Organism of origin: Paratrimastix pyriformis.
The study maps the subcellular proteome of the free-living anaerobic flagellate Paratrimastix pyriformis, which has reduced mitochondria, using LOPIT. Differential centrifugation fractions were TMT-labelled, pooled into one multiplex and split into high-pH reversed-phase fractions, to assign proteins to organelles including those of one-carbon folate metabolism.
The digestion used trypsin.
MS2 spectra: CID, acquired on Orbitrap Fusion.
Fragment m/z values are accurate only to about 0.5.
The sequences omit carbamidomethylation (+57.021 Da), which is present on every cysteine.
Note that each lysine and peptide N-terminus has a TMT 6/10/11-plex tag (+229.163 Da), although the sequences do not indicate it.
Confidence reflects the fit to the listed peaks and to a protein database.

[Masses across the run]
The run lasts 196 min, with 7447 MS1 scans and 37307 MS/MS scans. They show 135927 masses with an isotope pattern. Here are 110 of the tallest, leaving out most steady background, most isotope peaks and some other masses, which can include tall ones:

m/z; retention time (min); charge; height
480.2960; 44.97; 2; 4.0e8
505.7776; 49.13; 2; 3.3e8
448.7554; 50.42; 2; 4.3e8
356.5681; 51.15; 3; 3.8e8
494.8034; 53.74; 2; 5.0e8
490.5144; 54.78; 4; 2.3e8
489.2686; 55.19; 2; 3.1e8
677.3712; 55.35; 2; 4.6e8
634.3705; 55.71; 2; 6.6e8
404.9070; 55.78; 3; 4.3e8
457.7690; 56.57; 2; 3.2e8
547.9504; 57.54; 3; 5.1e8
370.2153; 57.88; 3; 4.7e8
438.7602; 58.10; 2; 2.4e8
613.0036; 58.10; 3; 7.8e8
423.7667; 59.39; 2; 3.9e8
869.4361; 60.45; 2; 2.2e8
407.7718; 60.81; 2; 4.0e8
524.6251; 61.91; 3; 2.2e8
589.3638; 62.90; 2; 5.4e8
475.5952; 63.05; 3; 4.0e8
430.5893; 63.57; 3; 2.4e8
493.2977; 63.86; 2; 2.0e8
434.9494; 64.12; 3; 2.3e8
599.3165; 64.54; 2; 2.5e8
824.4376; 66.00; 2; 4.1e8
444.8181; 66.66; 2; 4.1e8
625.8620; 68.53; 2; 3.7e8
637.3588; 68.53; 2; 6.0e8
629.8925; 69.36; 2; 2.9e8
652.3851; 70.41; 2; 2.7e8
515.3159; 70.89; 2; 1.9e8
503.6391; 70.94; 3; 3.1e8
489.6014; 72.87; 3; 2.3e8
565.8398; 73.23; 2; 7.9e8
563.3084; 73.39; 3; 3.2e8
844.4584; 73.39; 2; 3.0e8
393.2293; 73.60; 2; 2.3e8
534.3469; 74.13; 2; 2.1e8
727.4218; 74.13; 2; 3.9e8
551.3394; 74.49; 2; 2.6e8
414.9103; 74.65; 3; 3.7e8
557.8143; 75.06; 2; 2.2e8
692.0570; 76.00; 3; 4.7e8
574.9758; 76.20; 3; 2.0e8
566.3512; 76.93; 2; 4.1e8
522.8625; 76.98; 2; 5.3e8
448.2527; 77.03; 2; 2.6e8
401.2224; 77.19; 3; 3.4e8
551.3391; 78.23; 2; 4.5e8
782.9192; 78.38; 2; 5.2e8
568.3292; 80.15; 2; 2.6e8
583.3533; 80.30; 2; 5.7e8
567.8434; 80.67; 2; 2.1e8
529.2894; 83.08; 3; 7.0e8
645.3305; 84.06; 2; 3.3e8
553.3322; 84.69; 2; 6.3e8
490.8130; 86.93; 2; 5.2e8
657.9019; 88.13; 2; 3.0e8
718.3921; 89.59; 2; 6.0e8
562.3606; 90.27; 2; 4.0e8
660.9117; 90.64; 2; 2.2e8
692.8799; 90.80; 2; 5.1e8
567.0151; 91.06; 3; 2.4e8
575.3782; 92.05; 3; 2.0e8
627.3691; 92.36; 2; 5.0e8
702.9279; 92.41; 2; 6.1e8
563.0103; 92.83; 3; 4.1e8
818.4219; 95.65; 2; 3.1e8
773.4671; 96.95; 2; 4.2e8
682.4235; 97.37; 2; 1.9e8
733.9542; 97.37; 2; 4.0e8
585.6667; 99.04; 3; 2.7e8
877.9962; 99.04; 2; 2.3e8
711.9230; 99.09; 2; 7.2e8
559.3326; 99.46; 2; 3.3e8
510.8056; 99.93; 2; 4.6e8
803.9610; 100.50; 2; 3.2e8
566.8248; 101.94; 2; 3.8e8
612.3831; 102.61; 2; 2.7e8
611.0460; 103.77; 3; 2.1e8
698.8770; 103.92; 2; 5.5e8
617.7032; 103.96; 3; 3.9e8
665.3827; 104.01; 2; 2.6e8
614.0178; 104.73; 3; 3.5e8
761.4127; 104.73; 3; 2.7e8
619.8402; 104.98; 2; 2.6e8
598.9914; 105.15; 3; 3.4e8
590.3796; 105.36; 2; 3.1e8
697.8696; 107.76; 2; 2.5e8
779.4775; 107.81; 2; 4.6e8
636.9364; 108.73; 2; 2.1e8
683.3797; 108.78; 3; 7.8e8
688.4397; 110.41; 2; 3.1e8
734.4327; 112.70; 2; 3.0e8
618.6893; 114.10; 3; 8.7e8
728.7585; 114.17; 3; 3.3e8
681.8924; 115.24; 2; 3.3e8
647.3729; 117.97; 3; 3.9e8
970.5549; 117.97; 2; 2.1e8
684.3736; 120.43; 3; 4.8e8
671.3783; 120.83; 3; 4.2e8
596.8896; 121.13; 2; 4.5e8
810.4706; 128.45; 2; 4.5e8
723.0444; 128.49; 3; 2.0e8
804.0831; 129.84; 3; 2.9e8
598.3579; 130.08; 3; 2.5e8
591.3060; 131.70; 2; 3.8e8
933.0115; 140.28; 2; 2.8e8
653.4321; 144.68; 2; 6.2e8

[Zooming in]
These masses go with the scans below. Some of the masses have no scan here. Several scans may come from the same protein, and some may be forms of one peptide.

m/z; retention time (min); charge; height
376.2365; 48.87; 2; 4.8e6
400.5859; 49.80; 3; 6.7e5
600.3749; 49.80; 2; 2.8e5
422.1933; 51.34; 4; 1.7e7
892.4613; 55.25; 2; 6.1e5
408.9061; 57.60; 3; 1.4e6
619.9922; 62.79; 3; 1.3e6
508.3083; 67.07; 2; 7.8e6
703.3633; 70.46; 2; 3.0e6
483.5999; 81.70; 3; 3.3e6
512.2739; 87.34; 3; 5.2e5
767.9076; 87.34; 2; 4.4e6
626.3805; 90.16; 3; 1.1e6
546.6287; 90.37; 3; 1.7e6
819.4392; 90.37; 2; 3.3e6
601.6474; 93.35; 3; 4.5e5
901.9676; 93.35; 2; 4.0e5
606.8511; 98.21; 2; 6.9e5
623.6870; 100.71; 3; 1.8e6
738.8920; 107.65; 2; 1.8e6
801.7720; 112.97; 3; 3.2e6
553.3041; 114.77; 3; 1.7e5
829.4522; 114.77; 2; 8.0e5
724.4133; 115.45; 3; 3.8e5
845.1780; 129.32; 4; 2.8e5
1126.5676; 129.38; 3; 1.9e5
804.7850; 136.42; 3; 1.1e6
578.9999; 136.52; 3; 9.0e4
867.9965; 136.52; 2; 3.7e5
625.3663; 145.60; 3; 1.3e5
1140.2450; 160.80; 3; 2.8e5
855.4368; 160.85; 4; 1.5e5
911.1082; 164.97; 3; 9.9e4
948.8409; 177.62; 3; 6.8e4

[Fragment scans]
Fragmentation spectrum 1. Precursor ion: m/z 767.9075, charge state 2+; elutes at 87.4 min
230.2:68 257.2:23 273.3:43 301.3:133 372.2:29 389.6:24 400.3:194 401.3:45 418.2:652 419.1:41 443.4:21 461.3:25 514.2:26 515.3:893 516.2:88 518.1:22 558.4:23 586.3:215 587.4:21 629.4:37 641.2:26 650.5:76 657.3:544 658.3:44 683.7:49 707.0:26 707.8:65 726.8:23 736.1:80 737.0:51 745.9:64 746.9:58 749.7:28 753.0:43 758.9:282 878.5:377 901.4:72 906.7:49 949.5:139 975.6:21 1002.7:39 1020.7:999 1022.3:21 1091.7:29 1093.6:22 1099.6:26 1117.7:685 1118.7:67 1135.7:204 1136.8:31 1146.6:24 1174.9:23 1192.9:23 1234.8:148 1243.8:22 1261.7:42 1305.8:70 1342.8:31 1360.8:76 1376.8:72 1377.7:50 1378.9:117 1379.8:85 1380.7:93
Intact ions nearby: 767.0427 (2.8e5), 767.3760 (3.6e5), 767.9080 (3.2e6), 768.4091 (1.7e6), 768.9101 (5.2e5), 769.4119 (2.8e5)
Proposed sequence: AVDAAPFTDGSVR
Estimated probability: 99%
Other candidates: nothing close
From: Uncharacterized protein (PAPYR_2785, A0ABQ8UU95)
Fragment matches: 1020.7 is y10; 515.3 is b3; 1117.7 is b9; 418.2 is y4; 657.3 is b5; 878.5 is y8; 758.9 is prec-H2O 2+; 586.3 is b4; 1135.7 is y11; 400.3 is b2; 1234.8 is y12; 949.5 is y9; 301.3 is b1; 516.2 is b3 isotope; 1360.8 is b12; 901.4 is b7; 1118.7 is b9 isotope; 658.3 is b5 isotope; 273.3 is a1; 1261.7 is b11; 419.1 is y4 isotope; 1002.7 is b8; 629.4 is a5; 1342.8 is b12-H2O; 1136.8 is y11 isotope; 372.2 is a2; 1099.6 is b9-H2O; 1146.6 is a10; 257.2 is y2-NH3; 558.4 is a4; 587.4 is b4 isotope

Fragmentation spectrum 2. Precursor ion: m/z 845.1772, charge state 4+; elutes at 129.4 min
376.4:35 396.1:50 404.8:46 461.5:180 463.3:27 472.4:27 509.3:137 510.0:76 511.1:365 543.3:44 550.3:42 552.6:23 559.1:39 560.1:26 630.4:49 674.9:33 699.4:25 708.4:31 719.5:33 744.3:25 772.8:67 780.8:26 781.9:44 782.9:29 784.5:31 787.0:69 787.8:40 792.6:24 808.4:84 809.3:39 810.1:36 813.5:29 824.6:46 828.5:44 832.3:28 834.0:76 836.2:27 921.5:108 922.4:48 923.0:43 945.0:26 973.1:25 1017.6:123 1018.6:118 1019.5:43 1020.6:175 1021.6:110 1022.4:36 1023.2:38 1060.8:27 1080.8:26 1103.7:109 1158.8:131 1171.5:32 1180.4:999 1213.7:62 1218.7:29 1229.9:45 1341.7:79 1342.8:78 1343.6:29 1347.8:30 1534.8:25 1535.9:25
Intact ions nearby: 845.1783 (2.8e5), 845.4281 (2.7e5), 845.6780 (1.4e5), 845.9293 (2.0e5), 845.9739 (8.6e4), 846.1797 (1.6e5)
Proposed sequence: SMSTTAIVPTPDGEDAVECGIPEQLSSK
Estimated probability: 90%
Other candidates: nothing close
From: Adenylyl cyclase-associated protein (PAPYR_7821, A0ABQ8UH99)
Fragment matches: 511.1 is b8 2+; 1020.6 is b8; 509.3 is y7 2+; 1017.6 is y7; 1021.6 is b8 isotope; 921.5 is b7; 808.4 is b6; 922.4 is b7 isotope; 550.3 is y3; 809.3 is b6 isotope; 376.4 is y1; 1347.8 is y10; 1218.7 is b10; 463.3 is y2; 1080.8 is y18 2+

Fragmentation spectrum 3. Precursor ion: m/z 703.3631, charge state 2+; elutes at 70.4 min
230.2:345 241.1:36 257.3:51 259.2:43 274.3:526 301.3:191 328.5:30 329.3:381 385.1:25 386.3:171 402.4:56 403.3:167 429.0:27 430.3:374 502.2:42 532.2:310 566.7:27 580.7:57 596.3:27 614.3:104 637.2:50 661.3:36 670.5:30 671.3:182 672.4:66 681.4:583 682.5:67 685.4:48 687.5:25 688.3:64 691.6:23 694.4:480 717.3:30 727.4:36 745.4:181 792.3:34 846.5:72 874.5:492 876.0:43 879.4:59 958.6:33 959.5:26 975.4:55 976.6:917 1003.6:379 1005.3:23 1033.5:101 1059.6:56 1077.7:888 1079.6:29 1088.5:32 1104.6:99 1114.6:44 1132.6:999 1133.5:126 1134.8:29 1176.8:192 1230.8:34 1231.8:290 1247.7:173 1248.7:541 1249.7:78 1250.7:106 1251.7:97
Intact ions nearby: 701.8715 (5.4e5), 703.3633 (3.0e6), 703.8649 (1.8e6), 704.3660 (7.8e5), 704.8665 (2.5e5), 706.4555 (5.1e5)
Proposed sequence: VTPSMEEEVR
Estimated probability: 99%
Other candidates: nothing close
From: Calponin-homology (CH) domain-containing protein (PAPYR_3192, A0ABQ8UUY8)
Fragment matches: 1132.6 is b8; 976.6 is y8; 1077.7 is y9; 274.3 is y2; 874.5 is b6; 694.4 is prec-H2O 2+; 329.3 is b1; 1003.6 is b7; 430.3 is b2; 532.2 is y4; 1231.8 is b9; 301.3 is a1; 745.4 is b5; 386.3 is y3-NH3; 403.3 is y3; 1133.5 is b8 isotope; 614.3 is b4; 1104.6 is a8; 846.5 is a6; 879.4 is y7; 1059.6 is y9-H2O; 402.4 is a2; 257.3 is y2-NH3; 1114.6 is b8-H2O; 661.3 is y5; 727.4 is b5-H2O; 958.6 is y8-H2O

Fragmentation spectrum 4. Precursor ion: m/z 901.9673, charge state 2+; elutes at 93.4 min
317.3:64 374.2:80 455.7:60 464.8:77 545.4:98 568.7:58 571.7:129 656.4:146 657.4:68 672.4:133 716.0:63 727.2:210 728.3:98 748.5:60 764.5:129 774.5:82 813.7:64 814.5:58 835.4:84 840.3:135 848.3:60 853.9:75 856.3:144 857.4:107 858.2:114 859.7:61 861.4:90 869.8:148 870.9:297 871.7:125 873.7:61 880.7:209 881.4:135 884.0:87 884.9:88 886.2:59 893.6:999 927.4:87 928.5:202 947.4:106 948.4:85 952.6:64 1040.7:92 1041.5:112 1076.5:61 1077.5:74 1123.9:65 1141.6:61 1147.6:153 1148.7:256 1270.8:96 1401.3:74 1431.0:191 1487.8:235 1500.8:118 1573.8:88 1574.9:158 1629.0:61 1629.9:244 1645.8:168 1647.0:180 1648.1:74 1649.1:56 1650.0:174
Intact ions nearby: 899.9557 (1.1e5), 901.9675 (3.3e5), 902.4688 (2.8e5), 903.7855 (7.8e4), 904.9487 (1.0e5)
Proposed sequence: SGPGQAEALTQMVER
Estimated probability: 99%
Other candidates: nothing close
From: Uncharacterized protein (PAPYR_5849, A0ABQ8UGS2)
Fragment matches: 727.2 is b6; 1147.6 is y10; 656.4 is b5; 856.3 is b7; 947.4 is y8; 728.3 is b6 isotope; 1040.7 is b9; 927.4 is b8; 374.2 is b2; 657.4 is b5 isotope; 317.3 is b1; 1076.5 is y9; 1629.0 is b14; 1141.6 is b10

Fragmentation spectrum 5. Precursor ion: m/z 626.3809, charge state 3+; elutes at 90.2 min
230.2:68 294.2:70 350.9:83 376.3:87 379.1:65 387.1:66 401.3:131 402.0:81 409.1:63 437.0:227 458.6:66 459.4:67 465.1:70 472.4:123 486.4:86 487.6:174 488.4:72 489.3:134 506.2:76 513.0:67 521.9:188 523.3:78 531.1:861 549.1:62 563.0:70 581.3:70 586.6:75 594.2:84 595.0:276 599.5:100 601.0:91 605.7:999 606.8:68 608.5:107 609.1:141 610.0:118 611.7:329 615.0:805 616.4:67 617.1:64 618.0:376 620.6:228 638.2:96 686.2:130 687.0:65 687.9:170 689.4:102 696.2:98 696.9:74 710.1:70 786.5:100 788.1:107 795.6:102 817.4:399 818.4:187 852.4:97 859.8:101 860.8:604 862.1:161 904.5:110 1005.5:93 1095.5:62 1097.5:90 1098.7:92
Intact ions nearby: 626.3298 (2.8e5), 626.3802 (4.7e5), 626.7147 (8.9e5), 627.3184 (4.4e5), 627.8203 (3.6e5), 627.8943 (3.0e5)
Proposed sequence: KITATSPSFPTLR
Estimated probability: 90%
Other candidates: nothing close
From: ELMO domain-containing protein (PAPYR_2157, A0ABQ8UQX8)
Fragment matches: 531.1 is b6 2+; 817.4 is y7; 620.6 is prec-H2O 3+; 437.0 is b4 2+; 521.9 is b6-H2O 2+; 818.4 is y7 isotope; 487.6 is b5 2+; 401.3 is b3 2+; 904.5 is y8; 795.6 is b11 2+; 786.5 is b11-H2O 2+; 696.2 is b9 2+; 852.4 is b12 2+; 1005.5 is y9; 486.4 is y4; 350.9 is b2 2+; 294.2 is b1 2+; 616.4 is y5-NH3; 409.1 is y7 2+

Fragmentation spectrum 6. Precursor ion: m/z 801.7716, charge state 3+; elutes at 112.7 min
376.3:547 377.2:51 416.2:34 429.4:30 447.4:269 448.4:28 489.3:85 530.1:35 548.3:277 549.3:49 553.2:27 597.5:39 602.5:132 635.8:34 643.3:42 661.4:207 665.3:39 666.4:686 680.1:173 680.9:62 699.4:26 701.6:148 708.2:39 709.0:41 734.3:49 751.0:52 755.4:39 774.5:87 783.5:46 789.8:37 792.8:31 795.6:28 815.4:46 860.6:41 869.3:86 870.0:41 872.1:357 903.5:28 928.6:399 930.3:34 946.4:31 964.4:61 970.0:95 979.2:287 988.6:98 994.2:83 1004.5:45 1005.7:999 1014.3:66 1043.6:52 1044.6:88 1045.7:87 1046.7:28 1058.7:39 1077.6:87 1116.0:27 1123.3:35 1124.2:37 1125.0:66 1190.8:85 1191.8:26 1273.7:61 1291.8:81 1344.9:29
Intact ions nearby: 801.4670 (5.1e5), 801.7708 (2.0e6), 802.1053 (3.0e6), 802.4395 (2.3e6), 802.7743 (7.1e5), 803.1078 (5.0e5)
Proposed sequence: CYLPPQGPGAETEIITAK
Estimated probability: 99%
Other candidates: nothing close
From: Adenylyl cyclase-associated protein (PAPYR_7821, A0ABQ8UH99)
Fragment matches: 1005.7 is b17-H2O 2+; 666.4 is b3; 376.3 is y1; 928.6 is b15 2+; 872.1 is b14 2+; 979.2 is b16 2+; 548.3 is y3; 447.4 is y2; 661.4 is y4; 680.1 is y11 2+; 988.6 is b6; 970.0 is b16-H2O 2+; 774.5 is y5; 869.3 is y15 2+; 751.0 is b12 2+; 377.2 is y1 isotope; 549.3 is y3 isotope; 815.4 is b13 2+; 1004.5 is y7; 635.8 is b10 2+; 429.4 is y2-H2O; 448.4 is y2 isotope; 903.5 is y6; 553.2 is b2

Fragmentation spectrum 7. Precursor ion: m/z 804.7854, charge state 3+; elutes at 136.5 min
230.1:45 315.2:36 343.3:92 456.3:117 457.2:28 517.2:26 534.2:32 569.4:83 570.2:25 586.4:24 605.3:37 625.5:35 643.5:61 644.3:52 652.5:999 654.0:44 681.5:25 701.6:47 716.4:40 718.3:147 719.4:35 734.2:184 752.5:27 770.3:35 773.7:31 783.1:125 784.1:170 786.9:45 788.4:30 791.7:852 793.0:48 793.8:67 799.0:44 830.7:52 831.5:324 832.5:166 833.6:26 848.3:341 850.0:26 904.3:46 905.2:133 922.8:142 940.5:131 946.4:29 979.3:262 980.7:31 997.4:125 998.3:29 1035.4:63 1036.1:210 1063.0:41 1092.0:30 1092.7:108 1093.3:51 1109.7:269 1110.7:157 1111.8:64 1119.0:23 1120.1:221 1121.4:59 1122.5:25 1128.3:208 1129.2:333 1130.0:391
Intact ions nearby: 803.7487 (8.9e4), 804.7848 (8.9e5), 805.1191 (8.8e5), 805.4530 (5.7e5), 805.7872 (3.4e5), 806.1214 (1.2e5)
Proposed sequence: LILFDYDKVELANMNR
Estimated probability: 99%
Other candidates: nothing close
From: Ubiquitin-like modifier-activating enzyme 5 (PAPYR_6723, A0ABQ8ULP4)
Fragment matches: 652.5 is y9 2+; 791.7 is y11 2+; 848.3 is b10 2+; 831.5 is b5; 1109.7 is b7; 979.3 is y14 2+; 734.2 is b8 2+; 832.5 is b5 isotope; 1110.7 is b7 isotope; 718.3 is y6; 922.8 is y13 2+; 940.5 is b12 2+; 997.4 is b13 2+; 456.3 is b2; 343.3 is b1; 569.4 is b3; 716.4 is b4; 605.3 is y5; 315.2 is a1; 719.4 is y6 isotope; 534.2 is y4; 457.2 is b2 isotope; 517.2 is y4-NH3

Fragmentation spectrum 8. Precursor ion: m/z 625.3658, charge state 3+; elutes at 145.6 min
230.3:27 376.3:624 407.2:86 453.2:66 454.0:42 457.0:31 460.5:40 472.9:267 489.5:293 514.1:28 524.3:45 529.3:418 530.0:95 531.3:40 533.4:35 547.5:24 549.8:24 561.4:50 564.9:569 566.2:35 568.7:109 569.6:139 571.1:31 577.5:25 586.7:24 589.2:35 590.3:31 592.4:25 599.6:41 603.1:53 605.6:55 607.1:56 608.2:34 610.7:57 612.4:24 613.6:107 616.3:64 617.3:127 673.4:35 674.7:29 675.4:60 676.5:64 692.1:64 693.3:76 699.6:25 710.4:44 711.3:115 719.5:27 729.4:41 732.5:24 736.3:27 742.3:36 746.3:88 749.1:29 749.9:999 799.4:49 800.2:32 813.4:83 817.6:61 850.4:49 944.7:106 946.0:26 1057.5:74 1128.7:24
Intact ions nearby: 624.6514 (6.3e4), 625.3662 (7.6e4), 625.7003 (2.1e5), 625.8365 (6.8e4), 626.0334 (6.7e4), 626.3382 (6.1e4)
Proposed sequence: AAAADLAMLAEQLK
Estimated probability: 99%
Other candidates: nothing close
From: Ubiquitin-like modifier-activating enzyme 5 (PAPYR_6723, A0ABQ8ULP4)
Fragment matches: 749.9 is b13 2+; 376.3 is y1; 564.9 is b10 2+; 529.3 is b9 2+; 489.5 is y2; 472.9 is b8 2+; 617.3 is y3; 944.7 is b8; 746.3 is y4; 407.2 is b7 2+; 813.4 is b7; 1057.5 is b9; 817.6 is y5; 531.3 is y7 2+; 742.3 is b6; 1128.7 is b10

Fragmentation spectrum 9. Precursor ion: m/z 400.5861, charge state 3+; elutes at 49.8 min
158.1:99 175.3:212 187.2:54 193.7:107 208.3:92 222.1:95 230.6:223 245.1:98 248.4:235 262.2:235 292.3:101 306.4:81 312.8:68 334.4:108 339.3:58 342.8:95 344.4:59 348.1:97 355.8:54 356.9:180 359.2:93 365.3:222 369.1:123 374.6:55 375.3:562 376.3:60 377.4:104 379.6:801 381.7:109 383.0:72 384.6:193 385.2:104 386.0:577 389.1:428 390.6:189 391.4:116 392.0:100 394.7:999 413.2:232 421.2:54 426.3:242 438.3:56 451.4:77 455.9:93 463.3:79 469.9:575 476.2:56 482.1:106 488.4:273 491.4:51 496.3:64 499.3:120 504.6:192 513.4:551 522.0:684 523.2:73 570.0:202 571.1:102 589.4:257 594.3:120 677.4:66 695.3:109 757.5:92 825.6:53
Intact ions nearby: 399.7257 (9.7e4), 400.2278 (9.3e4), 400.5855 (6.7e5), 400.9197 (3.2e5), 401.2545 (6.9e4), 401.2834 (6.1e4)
Proposed sequence: RGPATILSR
Estimated probability: 99%
Other candidates: nothing close
From: Calponin-homology (CH) domain-containing protein (PAPYR_3192, A0ABQ8UUY8)
Fragment matches: 394.7 is prec-H2O 3+; 379.6 is y7 2+; 469.9 is b7 2+; 375.3 is y3; 513.4 is b8 2+; 488.4 is y4; 589.4 is y5; 426.3 is b2-NH3; 262.2 is y2; 413.2 is b6 2+; 175.3 is y1; 356.9 is b5 2+; 193.7 is b1 2+; 158.1 is y1-NH3; 245.1 is y2-NH3 or y4 2+; 757.5 is y7; 306.4 is b4 2+; 376.3 is y3 isotope; 825.6 is b6

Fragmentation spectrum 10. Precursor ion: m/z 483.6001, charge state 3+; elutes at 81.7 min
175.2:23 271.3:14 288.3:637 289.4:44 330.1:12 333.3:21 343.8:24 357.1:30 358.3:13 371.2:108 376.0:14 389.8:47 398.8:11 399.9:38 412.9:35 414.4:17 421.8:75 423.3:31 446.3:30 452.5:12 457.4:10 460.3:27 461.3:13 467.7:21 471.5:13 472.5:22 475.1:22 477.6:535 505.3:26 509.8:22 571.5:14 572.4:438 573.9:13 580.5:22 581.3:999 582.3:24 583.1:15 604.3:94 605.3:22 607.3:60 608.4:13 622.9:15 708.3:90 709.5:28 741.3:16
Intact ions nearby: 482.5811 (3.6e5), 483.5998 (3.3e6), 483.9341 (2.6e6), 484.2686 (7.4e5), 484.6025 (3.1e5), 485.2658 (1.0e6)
Proposed sequence: QFVHTFGDLR
Estimated probability: 99%
Other candidates: nothing close
From: ELMO domain-containing protein (PAPYR_2157, A0ABQ8UQX8)
Fragment matches: 581.3 is b8 2+; 288.3 is y2; 477.6 is prec-H2O 3+; 572.4 is b8-H2O 2+; 371.2 is b4 2+; 604.3 is b3; 708.3 is y6; 421.8 is b5 2+; 607.3 is y5; 423.3 is y7 2+; 709.5 is y6 isotope; 460.3 is y4; 505.3 is b2; 175.2 is y1; 605.3 is b3 isotope; 608.4 is y5 isotope

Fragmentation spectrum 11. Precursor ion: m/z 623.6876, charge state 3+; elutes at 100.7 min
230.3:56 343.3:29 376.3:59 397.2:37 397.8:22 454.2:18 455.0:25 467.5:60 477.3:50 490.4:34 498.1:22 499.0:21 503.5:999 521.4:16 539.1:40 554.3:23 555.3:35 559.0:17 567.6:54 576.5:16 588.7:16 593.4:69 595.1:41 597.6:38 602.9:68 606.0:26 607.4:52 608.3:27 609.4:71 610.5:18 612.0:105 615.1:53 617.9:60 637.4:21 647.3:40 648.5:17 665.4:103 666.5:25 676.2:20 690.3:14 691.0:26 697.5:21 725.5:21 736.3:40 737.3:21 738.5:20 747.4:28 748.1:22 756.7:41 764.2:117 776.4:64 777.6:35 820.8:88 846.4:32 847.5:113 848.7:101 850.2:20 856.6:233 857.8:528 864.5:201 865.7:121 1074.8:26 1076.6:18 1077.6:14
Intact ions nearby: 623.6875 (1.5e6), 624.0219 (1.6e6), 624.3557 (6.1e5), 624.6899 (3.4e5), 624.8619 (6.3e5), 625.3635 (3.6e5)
Proposed sequence: LFFRPDQAGMTK
Estimated probability: 99%
Other candidates: nothing close
From: Ubiquitin-like modifier-activating enzyme 5 (PAPYR_6723, A0ABQ8ULP4)
Fragment matches: 503.5 is b6 2+; 864.5 is y6; 764.2 is y11 2+; 847.5 is y6-NH3; 665.4 is y4; 609.4 is a3; 602.9 is b8 2+; 376.3 is y1; 477.3 is y2; 647.3 is y4-H2O; 736.3 is y5; 343.3 is b1; 747.4 is b11 2+; 666.5 is y4 isotope; 637.4 is b3; 737.3 is y5 isotope; 1076.6 is y8; 648.5 is y4-H2O isotope; 1077.6 is y8 isotope

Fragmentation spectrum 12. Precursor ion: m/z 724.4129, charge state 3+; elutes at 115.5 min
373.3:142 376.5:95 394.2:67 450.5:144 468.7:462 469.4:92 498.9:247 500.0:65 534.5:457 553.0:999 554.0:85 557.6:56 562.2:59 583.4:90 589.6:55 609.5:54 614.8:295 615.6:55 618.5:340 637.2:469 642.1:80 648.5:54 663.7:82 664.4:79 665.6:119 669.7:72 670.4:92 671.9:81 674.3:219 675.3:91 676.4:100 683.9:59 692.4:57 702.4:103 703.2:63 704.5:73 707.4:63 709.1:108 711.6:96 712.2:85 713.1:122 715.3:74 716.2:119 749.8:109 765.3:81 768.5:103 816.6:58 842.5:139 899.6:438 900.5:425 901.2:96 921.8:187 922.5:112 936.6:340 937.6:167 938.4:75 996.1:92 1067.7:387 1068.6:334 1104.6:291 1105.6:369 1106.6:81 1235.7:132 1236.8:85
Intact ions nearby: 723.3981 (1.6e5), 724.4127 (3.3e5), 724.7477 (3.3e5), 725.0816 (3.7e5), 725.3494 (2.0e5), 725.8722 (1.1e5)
Proposed sequence: TVMLPAGPAPAPAGGPLATPR
Estimated probability: 99%
Other candidates: nothing close
From: Uncharacterized protein (PAPYR_823, A0ABQ8UWH5)
Fragment matches: 553.0 is y12 2+; 637.2 is y14 2+; 468.7 is y10 2+; 534.5 is b9 2+; 899.6 is b7; 1067.7 is b9; 618.5 is b11 2+; 936.6 is y10; 1068.6 is b9 isotope; 1104.6 is y12; 498.9 is b8 2+; 674.3 is b4; 937.6 is y10 isotope; 450.5 is b7 2+; 373.3 is y3; 842.5 is b6; 1235.7 is b11; 665.6 is y15 2+; 749.8 is y17 2+; 702.4 is b13 2+; 768.5 is y8; 711.6 is y7; 675.3 is b4 isotope; 1236.8 is b11 isotope; 609.5 is b11-H2O 2+

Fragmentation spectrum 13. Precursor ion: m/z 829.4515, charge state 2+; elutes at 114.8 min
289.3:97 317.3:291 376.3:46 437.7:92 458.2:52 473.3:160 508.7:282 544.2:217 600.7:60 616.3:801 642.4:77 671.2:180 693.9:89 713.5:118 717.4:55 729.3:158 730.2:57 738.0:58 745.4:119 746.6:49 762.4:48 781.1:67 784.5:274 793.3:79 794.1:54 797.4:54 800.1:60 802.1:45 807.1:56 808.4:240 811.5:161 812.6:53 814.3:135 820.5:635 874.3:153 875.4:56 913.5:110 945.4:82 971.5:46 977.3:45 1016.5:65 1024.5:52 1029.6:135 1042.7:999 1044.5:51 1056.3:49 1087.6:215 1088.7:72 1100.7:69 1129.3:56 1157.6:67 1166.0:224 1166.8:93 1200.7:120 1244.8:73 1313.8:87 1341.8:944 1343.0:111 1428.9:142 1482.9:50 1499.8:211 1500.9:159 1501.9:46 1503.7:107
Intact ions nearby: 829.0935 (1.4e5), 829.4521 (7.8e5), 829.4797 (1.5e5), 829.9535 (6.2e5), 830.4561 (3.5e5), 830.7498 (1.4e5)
Proposed sequence: SPSDEEAAALLLGR
Estimated probability: 99%
Other candidates: nothing close
From: Uncharacterized protein (PAPYR_6489, A0ABQ8UKG1)
Fragment matches: 1042.7 is y10; 1341.8 is y13; 616.3 is b4; 820.5 is prec-H2O 2+; 317.3 is b1; 784.5 is y8; 1087.6 is b9; 473.3 is a3; 874.3 is b6; 1200.7 is b10; 745.4 is b5; 713.5 is y7; 913.5 is y9; 289.3 is a1; 1313.8 is b11; 945.4 is b7; 642.4 is y6; 1244.8 is y12; 1088.7 is b9 isotope; 1157.6 is y11; 1016.5 is b8; 875.4 is b6 isotope; 717.4 is a5; 1024.5 is y10-H2O; 458.2 is y4

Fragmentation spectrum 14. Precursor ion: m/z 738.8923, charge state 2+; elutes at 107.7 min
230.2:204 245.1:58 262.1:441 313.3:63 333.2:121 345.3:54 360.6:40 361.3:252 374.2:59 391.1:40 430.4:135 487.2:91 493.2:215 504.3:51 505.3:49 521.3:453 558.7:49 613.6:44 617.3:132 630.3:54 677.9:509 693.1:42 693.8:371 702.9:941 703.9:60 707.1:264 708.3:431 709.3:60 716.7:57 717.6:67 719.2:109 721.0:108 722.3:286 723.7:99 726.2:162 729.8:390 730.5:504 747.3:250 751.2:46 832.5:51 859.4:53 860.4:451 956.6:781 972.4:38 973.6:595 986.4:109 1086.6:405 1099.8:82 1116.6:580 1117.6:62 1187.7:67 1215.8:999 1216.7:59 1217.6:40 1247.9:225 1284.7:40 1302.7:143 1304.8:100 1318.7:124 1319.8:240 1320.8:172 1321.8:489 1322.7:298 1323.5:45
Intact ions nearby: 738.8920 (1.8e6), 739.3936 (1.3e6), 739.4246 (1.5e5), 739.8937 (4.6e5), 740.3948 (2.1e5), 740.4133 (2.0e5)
Proposed sequence: MCPELLIESR
Estimated probability: 99%
Other candidates: nothing close
From: Uncharacterized protein (PAPYR_13260, A0ABQ8U5E9)
Fragment matches: 1215.8 is b8; 956.6 is y8; 973.6 is b6; 1116.6 is y9; 730.5 is y6; 521.3 is b2; 860.4 is b5; 262.1 is y2; 1086.6 is b7; 729.8 is prec-H2O 2+; 361.3 is b1; 747.3 is b4; 493.2 is a2; 1302.7 is b9; 430.4 is y7 2+; 617.3 is y5; 333.2 is a1; 1187.7 is a8; 1117.6 is y9 isotope; 1216.7 is b8 isotope; 374.2 is y3-NH3; 859.4 is y7; 832.5 is a5; 504.3 is y4; 1284.7 is b9-H2O; 391.1 is y3

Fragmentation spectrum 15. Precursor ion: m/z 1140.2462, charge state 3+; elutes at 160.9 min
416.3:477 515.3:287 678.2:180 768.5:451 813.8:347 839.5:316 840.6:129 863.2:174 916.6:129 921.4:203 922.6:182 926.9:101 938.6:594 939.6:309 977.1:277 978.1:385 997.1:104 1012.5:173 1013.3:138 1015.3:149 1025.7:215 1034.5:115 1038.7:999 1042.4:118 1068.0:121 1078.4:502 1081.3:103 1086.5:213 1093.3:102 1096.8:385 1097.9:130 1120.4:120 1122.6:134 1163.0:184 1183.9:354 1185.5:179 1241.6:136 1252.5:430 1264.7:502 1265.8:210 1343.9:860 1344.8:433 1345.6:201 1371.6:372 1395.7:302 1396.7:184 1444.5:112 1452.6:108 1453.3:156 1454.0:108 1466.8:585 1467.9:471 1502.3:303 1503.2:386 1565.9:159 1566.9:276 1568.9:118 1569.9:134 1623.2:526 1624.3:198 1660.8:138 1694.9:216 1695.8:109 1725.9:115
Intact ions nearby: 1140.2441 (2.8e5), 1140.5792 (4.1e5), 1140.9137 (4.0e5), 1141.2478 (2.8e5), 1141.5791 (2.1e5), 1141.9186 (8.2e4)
Proposed sequence: LGGPTIAVSASCPQGVEVAMDDLNEYVQLR
Estimated probability: 99%
Other candidates: nothing close
From: Uncharacterized protein (PAPYR_5849, A0ABQ8UGS2)
Fragment matches: 1038.7 is y18 2+; 1343.9 is b12; 938.6 is b8; 1466.8 is y12; 1623.2 is b29 2+; 1264.7 is y10; 1078.4 is b20 2+; 416.3 is y3; 1467.9 is y12 isotope; 768.5 is b6; 1344.8 is b12 isotope; 1096.8 is b10; 1371.6 is b25 2+; 1183.9 is b11; 813.8 is b15 2+; 839.5 is b7; 939.6 is b8 isotope; 1502.3 is b27 2+; 1395.7 is y11; 515.3 is y4; 977.1 is b18 2+; 1694.9 is y14; 1025.7 is b9; 1265.8 is y10 isotope; 921.4 is y7; 1396.7 is y11 isotope; 863.2 is b16 2+; 1012.5 is b19 2+; 1565.9 is y13; 1569.9 is b14 isotope; 1097.9 is b10 isotope; 840.6 is b7 isotope; 1568.9 is b14; 1034.5 is y8; 1695.8 is y14 isotope; 1452.6 is b26 2+

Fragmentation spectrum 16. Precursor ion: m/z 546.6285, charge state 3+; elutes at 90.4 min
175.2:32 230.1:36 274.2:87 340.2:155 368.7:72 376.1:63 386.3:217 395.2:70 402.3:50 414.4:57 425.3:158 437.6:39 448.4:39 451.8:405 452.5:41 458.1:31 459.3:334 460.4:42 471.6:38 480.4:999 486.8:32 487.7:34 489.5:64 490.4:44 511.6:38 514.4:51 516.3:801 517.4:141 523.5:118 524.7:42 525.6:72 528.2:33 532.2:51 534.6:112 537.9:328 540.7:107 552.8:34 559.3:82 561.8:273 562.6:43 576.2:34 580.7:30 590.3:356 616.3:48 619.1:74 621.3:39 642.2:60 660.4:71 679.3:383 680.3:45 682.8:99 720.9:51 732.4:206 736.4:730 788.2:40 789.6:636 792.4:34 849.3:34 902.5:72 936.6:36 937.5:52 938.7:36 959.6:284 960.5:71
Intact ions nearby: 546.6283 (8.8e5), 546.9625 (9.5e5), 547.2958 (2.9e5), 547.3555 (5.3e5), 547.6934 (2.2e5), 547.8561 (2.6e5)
Proposed sequence: DTITELGYGGQVR
Estimated probability: 99%
Other candidates: nothing close
From: THUMP domain-containing protein (PAPYR_1522, A0ABQ8URU2)
Fragment matches: 480.4 is b7 2+; 516.3 is y5; 736.4 is y7; 789.6 is b5; 451.8 is b6 2+; 679.3 is y6; 590.3 is b9 2+; 459.3 is y4; 959.6 is b7; 561.8 is b8 2+; 732.4 is b12 2+; 425.3 is y8 2+; 340.2 is y6 2+; 517.4 is y5 isotope; 682.8 is b11 2+; 274.2 is y2; 559.3 is b3; 902.5 is b6; 368.7 is y7 2+; 660.4 is b4; 402.3 is y3; 680.3 is y6 isotope; 460.4 is y4 isotope; 175.2 is y1

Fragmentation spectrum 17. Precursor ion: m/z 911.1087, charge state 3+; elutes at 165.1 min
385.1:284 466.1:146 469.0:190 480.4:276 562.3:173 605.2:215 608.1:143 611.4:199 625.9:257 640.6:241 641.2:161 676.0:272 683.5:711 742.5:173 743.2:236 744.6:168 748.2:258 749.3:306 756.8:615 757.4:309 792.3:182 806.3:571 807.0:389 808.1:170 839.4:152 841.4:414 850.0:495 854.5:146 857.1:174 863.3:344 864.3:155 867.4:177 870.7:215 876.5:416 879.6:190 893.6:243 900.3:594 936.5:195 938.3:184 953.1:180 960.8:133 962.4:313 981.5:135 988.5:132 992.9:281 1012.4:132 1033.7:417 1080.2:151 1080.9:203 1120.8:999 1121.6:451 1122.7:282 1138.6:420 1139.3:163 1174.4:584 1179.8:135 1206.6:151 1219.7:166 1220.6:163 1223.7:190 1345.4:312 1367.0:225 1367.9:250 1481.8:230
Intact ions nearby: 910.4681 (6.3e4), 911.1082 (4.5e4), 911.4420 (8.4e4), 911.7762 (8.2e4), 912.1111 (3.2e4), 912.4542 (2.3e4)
Proposed sequence: FLCGDHYQDFVSAVDEMLTVR
Estimated probability: 99%
Other candidates: nothing close
From: Exocyst complex subunit 6 (PAPYR_8569, A0ABQ8UF15)
Fragment matches: 683.5 is b9 2+; 756.8 is b10 2+; 806.3 is b11 2+; 850.0 is b12 2+; 1033.7 is y9; 876.5 is b13-H2O 2+; 863.3 is y7; 962.4 is y8; 992.9 is b15 2+; 480.4 is b6 2+; 625.9 is b8 2+; 1481.8 is y13; 1219.7 is y11; 864.3 is y7 isotope

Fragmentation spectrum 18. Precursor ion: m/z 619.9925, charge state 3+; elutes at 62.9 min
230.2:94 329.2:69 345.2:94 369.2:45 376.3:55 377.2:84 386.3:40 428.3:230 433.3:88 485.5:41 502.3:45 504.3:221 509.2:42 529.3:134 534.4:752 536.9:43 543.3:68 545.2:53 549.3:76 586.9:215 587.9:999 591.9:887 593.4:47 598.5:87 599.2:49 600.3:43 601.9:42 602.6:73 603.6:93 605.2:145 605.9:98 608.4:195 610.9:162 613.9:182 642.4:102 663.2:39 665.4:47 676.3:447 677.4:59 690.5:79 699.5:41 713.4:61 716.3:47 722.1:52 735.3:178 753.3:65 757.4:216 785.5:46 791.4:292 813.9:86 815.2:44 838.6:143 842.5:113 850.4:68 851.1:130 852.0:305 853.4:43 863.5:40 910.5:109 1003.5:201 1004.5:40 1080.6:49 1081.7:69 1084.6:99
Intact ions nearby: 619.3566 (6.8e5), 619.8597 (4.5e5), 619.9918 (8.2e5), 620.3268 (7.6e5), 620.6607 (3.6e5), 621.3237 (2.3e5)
Proposed sequence: DALLGRPDDAATSGGGR
Estimated probability: 99%
Other candidates: nothing close
From: Exocyst complex subunit 6 (PAPYR_8569, A0ABQ8UF15)
Fragment matches: 591.9 is b9 2+; 534.4 is b8 2+ or y6; 676.3 is y8; 791.4 is y9; 428.3 is b6 2+; 1003.5 is y11; 605.2 is y7; 838.6 is b6-NH3; 529.3 is b3; 842.5 is b16 2+; 642.4 is b4; 345.2 is b1; 433.3 is y5; 813.9 is b15 2+; 329.2 is y4-NH3; 677.4 is y8 isotope; 722.1 is y15 2+; 665.4 is y14 2+; 785.5 is b14 2+; 502.3 is y11 2+; 699.5 is b5; 1004.5 is y11 isotope

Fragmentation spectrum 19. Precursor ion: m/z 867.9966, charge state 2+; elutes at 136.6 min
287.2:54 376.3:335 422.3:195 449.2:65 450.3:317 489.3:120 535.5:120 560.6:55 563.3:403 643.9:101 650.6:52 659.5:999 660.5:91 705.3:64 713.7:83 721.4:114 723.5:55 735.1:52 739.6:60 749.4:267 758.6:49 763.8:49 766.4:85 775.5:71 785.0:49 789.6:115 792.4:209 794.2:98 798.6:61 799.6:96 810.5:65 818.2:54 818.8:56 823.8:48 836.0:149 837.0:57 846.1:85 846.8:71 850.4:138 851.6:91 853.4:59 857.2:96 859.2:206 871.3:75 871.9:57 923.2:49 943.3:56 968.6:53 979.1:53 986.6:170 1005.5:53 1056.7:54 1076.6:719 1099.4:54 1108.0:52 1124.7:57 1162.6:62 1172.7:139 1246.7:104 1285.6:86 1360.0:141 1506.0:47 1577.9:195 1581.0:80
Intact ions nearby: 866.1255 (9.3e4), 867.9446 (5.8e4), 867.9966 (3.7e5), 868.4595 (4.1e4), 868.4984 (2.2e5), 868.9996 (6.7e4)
Proposed sequence: GYLWDPDGLIK
Estimated probability: 99%
Other candidates: nothing close
From: Calponin-homology (CH) domain-containing protein (PAPYR_3192, A0ABQ8UUY8)
Fragment matches: 659.5 is y4; 1076.6 is b7; 563.3 is b3; 376.3 is y1; 450.3 is b2; 749.4 is b4; 859.2 is prec-H2O 2+; 422.3 is a2; 986.6 is y7; 1360.0 is b10; 1172.7 is y8; 535.5 is a3; 489.3 is y2; 721.4 is a4; 1246.7 is b9; 643.9 is y9 2+; 660.5 is y4 isotope; 1285.6 is y9; 287.2 is b1; 968.6 is y7-H2O

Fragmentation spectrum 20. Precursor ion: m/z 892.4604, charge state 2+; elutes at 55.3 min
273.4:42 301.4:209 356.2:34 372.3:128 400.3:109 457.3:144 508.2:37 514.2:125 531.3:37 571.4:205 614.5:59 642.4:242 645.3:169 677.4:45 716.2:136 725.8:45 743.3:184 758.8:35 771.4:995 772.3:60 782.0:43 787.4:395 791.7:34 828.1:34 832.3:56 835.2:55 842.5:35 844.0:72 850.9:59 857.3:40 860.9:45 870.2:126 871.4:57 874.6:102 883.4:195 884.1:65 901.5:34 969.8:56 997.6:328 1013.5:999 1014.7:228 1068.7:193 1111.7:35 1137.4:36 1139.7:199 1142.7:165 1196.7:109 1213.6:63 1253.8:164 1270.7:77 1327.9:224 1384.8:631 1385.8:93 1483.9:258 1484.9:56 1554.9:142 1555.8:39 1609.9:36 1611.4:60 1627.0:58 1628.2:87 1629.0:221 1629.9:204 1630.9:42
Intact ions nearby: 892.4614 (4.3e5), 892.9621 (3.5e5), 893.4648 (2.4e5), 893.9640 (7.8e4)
Proposed sequence: AVGGGAEPEAAGGPTASR
Estimated probability: 99%
Other candidates: nothing close
From: THUMP domain-containing protein (PAPYR_1522, A0ABQ8URU2)
Fragment matches: 1013.5 is y11; 771.4 is b7; 1384.8 is y16; 787.4 is y9; 997.6 is b9; 1483.9 is y17; 642.4 is b6; 1014.7 is y11 isotope; 1327.9 is y15; 301.4 is b1; 571.4 is b5; 1139.7 is b11; 883.4 is prec-H2O 2+; 1068.7 is b10; 743.3 is a7; 645.3 is y7; 1142.7 is y12; 1253.8 is b13; 457.3 is b3; 716.2 is y8; 372.3 is a2; 514.2 is b4 or y5-NH3; 1196.7 is b12; 400.3 is b2; 1385.8 is y16 isotope; 1270.7 is y14; 1213.6 is y13; 772.3 is b7 isotope; 614.5 is a6; 1484.9 is y17 isotope; 273.4 is a1; 531.3 is y5; 1609.9 is b17; 1111.7 is a11

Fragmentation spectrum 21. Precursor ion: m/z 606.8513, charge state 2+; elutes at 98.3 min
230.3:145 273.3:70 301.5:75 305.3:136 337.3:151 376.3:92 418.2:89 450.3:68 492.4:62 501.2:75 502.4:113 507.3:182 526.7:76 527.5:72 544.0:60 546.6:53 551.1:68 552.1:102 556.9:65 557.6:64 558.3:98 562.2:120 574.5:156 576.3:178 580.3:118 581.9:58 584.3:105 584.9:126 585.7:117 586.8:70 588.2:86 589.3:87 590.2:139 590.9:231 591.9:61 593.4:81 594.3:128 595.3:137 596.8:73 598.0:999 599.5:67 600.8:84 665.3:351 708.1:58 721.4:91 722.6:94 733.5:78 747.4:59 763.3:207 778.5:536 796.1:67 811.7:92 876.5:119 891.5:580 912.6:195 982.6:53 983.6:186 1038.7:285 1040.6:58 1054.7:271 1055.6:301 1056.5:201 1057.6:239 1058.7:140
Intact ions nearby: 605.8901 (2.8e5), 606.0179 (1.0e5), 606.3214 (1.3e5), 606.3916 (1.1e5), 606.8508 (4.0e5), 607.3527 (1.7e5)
Proposed sequence: ASNYLLFR
Estimated probability: 75%
Other candidates: nothing close
From: Uncharacterized protein (PAPYR_823, A0ABQ8UWH5), if the peptide is right
Fragment matches: 598.0 is prec-H2O 2+; 891.5 is b6; 778.5 is b5; 665.3 is b4; 1038.7 is b7; 912.6 is y7; 305.3 is y2-NH3; 502.4 is b3; 273.3 is a1

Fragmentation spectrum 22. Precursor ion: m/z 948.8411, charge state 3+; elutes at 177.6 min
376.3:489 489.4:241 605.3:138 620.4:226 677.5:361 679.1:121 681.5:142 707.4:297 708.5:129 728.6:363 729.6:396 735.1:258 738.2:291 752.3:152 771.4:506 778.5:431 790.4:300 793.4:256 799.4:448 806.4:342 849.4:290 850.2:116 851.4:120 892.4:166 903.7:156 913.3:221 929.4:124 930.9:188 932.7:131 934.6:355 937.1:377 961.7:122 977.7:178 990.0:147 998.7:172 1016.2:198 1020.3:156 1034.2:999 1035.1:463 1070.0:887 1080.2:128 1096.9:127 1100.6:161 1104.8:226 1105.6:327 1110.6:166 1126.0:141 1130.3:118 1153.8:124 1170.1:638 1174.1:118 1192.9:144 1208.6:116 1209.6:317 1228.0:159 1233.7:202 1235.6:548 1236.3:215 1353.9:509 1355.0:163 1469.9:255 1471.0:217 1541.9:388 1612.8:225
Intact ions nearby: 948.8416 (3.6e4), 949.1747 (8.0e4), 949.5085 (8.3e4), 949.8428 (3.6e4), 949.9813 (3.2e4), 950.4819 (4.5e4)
Proposed sequence: LYMDTAGEVFLAAQQQAASMLK
Estimated probability: 99%
Other candidates: nothing close
From: Uncharacterized protein (PAPYR_7877, A0ABQ8UD93)
Fragment matches: 1034.2 is b17 2+; 1070.0 is b18 2+; 1170.1 is y20 2+; 1235.6 is b21 2+; 771.4 is b12 2+; 376.3 is y1; 778.5 is y5; 934.6 is b15 2+; 806.4 is b13 2+; 1105.6 is y8; 1209.6 is b9; 707.4 is y4; 849.4 is y6; 489.4 is y2; 620.4 is y3; 1104.8 is y19 2+; 1233.7 is y9; 977.7 is y7; 998.7 is b16 2+; 1110.6 is b8; 752.3 is b4; 932.7 is y15 2+; 708.5 is y4 isotope

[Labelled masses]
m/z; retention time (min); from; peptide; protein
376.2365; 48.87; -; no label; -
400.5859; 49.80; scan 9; RGPATILSR; Calponin-homology (CH) domain-containing protein (A0ABQ8UUY8)
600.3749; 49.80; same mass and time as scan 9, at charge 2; RGPATILSR; Calponin-homology (CH) domain-containing protein (A0ABQ8UUY8)
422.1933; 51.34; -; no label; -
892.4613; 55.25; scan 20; AVGGGAEPEAAGGPTASR; THUMP domain-containing protein (A0ABQ8URU2)
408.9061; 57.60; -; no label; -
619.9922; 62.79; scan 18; DALLGRPDDAATSGGGR; Exocyst complex subunit 6 (A0ABQ8UF15)
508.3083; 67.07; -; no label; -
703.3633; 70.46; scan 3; VTPSMEEEVR; Calponin-homology (CH) domain-containing protein (A0ABQ8UUY8)
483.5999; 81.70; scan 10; QFVHTFGDLR; ELMO domain-containing protein (A0ABQ8UQX8)
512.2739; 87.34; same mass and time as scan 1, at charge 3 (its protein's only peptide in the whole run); AVDAAPFTDGSVR; Uncharacterized protein (A0ABQ8UU95) (rests on one peptide)
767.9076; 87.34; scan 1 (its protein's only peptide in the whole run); AVDAAPFTDGSVR; Uncharacterized protein (A0ABQ8UU95) (rests on one peptide)
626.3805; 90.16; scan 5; KITATSPSFPTLR; ELMO domain-containing protein (A0ABQ8UQX8)
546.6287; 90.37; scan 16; DTITELGYGGQVR; THUMP domain-containing protein (A0ABQ8URU2)
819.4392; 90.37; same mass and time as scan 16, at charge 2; DTITELGYGGQVR; THUMP domain-containing protein (A0ABQ8URU2)
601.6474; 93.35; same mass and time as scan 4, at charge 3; SGPGQAEALTQMVER; Uncharacterized protein (A0ABQ8UGS2)
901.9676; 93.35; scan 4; SGPGQAEALTQMVER; Uncharacterized protein (A0ABQ8UGS2)
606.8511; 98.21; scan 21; ASNYLLFR (uncertain); Uncharacterized protein (A0ABQ8UWH5), if the peptide is right
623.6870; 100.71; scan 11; LFFRPDQAGMTK; Ubiquitin-like modifier-activating enzyme 5 (A0ABQ8ULP4)
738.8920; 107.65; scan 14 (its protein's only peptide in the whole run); MCPELLIESR; Uncharacterized protein (A0ABQ8U5E9) (rests on one peptide)
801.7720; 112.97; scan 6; CYLPPQGPGAETEIITAK; Adenylyl cyclase-associated protein (A0ABQ8UH99)
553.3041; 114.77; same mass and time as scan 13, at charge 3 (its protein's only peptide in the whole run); SPSDEEAAALLLGR; Uncharacterized protein (A0ABQ8UKG1) (rests on one peptide)
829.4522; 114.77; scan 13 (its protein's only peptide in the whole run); SPSDEEAAALLLGR; Uncharacterized protein (A0ABQ8UKG1) (rests on one peptide)
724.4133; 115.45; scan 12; TVMLPAGPAPAPAGGPLATPR; Uncharacterized protein (A0ABQ8UWH5)
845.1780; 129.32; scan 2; SMSTTAIVPTPDGEDAVECGIPEQLSSK; Adenylyl cyclase-associated protein (A0ABQ8UH99)
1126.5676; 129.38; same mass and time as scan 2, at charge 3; SMSTTAIVPTPDGEDAVECGIPEQLSSK; Adenylyl cyclase-associated protein (A0ABQ8UH99)
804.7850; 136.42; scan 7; LILFDYDKVELANMNR; Ubiquitin-like modifier-activating enzyme 5 (A0ABQ8ULP4)
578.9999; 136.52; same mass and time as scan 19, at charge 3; GYLWDPDGLIK; Calponin-homology (CH) domain-containing protein (A0ABQ8UUY8)
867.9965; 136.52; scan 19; GYLWDPDGLIK; Calponin-homology (CH) domain-containing protein (A0ABQ8UUY8)
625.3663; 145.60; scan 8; AAAADLAMLAEQLK; Ubiquitin-like modifier-activating enzyme 5 (A0ABQ8ULP4)
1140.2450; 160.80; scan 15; LGGPTIAVSASCPQGVEVAMDDLNEYVQLR; Uncharacterized protein (A0ABQ8UGS2)
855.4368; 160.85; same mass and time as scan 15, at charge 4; LGGPTIAVSASCPQGVEVAMDDLNEYVQLR; Uncharacterized protein (A0ABQ8UGS2)
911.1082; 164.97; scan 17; FLCGDHYQDFVSAVDEMLTVR; Exocyst complex subunit 6 (A0ABQ8UF15)
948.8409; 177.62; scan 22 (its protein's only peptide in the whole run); LYMDTAGEVFLAAQQQAASMLK; Uncharacterized protein (A0ABQ8UD93) (rests on one peptide)

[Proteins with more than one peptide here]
- Scans 2 and 6: 2 peptides of Adenylyl cyclase-associated protein (PAPYR_7821, A0ABQ8UH99). These scans cover residues 81-126 of its 140 residues.
- Scans 3, 9 and 19: 3 peptides of Calponin-homology (CH) domain-containing protein (PAPYR_3192, A0ABQ8UUY8). These scans cover residues 478-487, 561-571 and 1159-1167 of its 1392 residues.
- Scans 4 and 15: 2 peptides of Uncharacterized protein (PAPYR_5849, A0ABQ8UGS2). These scans cover residues 77-106 and 314-328 of its 400 residues.
- Scans 5 and 10: 2 peptides of ELMO domain-containing protein (PAPYR_2157, A0ABQ8UQX8). These scans cover residues 72-94 of its 156 residues.
- Scans 7, 8 and 11: 3 peptides of Ubiquitin-like modifier-activating enzyme 5 (PAPYR_6723, A0ABQ8ULP4). These scans cover residues 2447-2474 and 2768-2781 of its 2786 residues.
- Scans 16 and 20: 2 peptides of THUMP domain-containing protein (PAPYR_1522, A0ABQ8URU2). These scans cover residues 256-268 and 307-324 of its 410 residues.
- Scans 17 and 18: 2 peptides of Exocyst complex subunit 6 (PAPYR_8569, A0ABQ8UF15). These scans cover residues 44-64 and 269-285 of its 534 residues.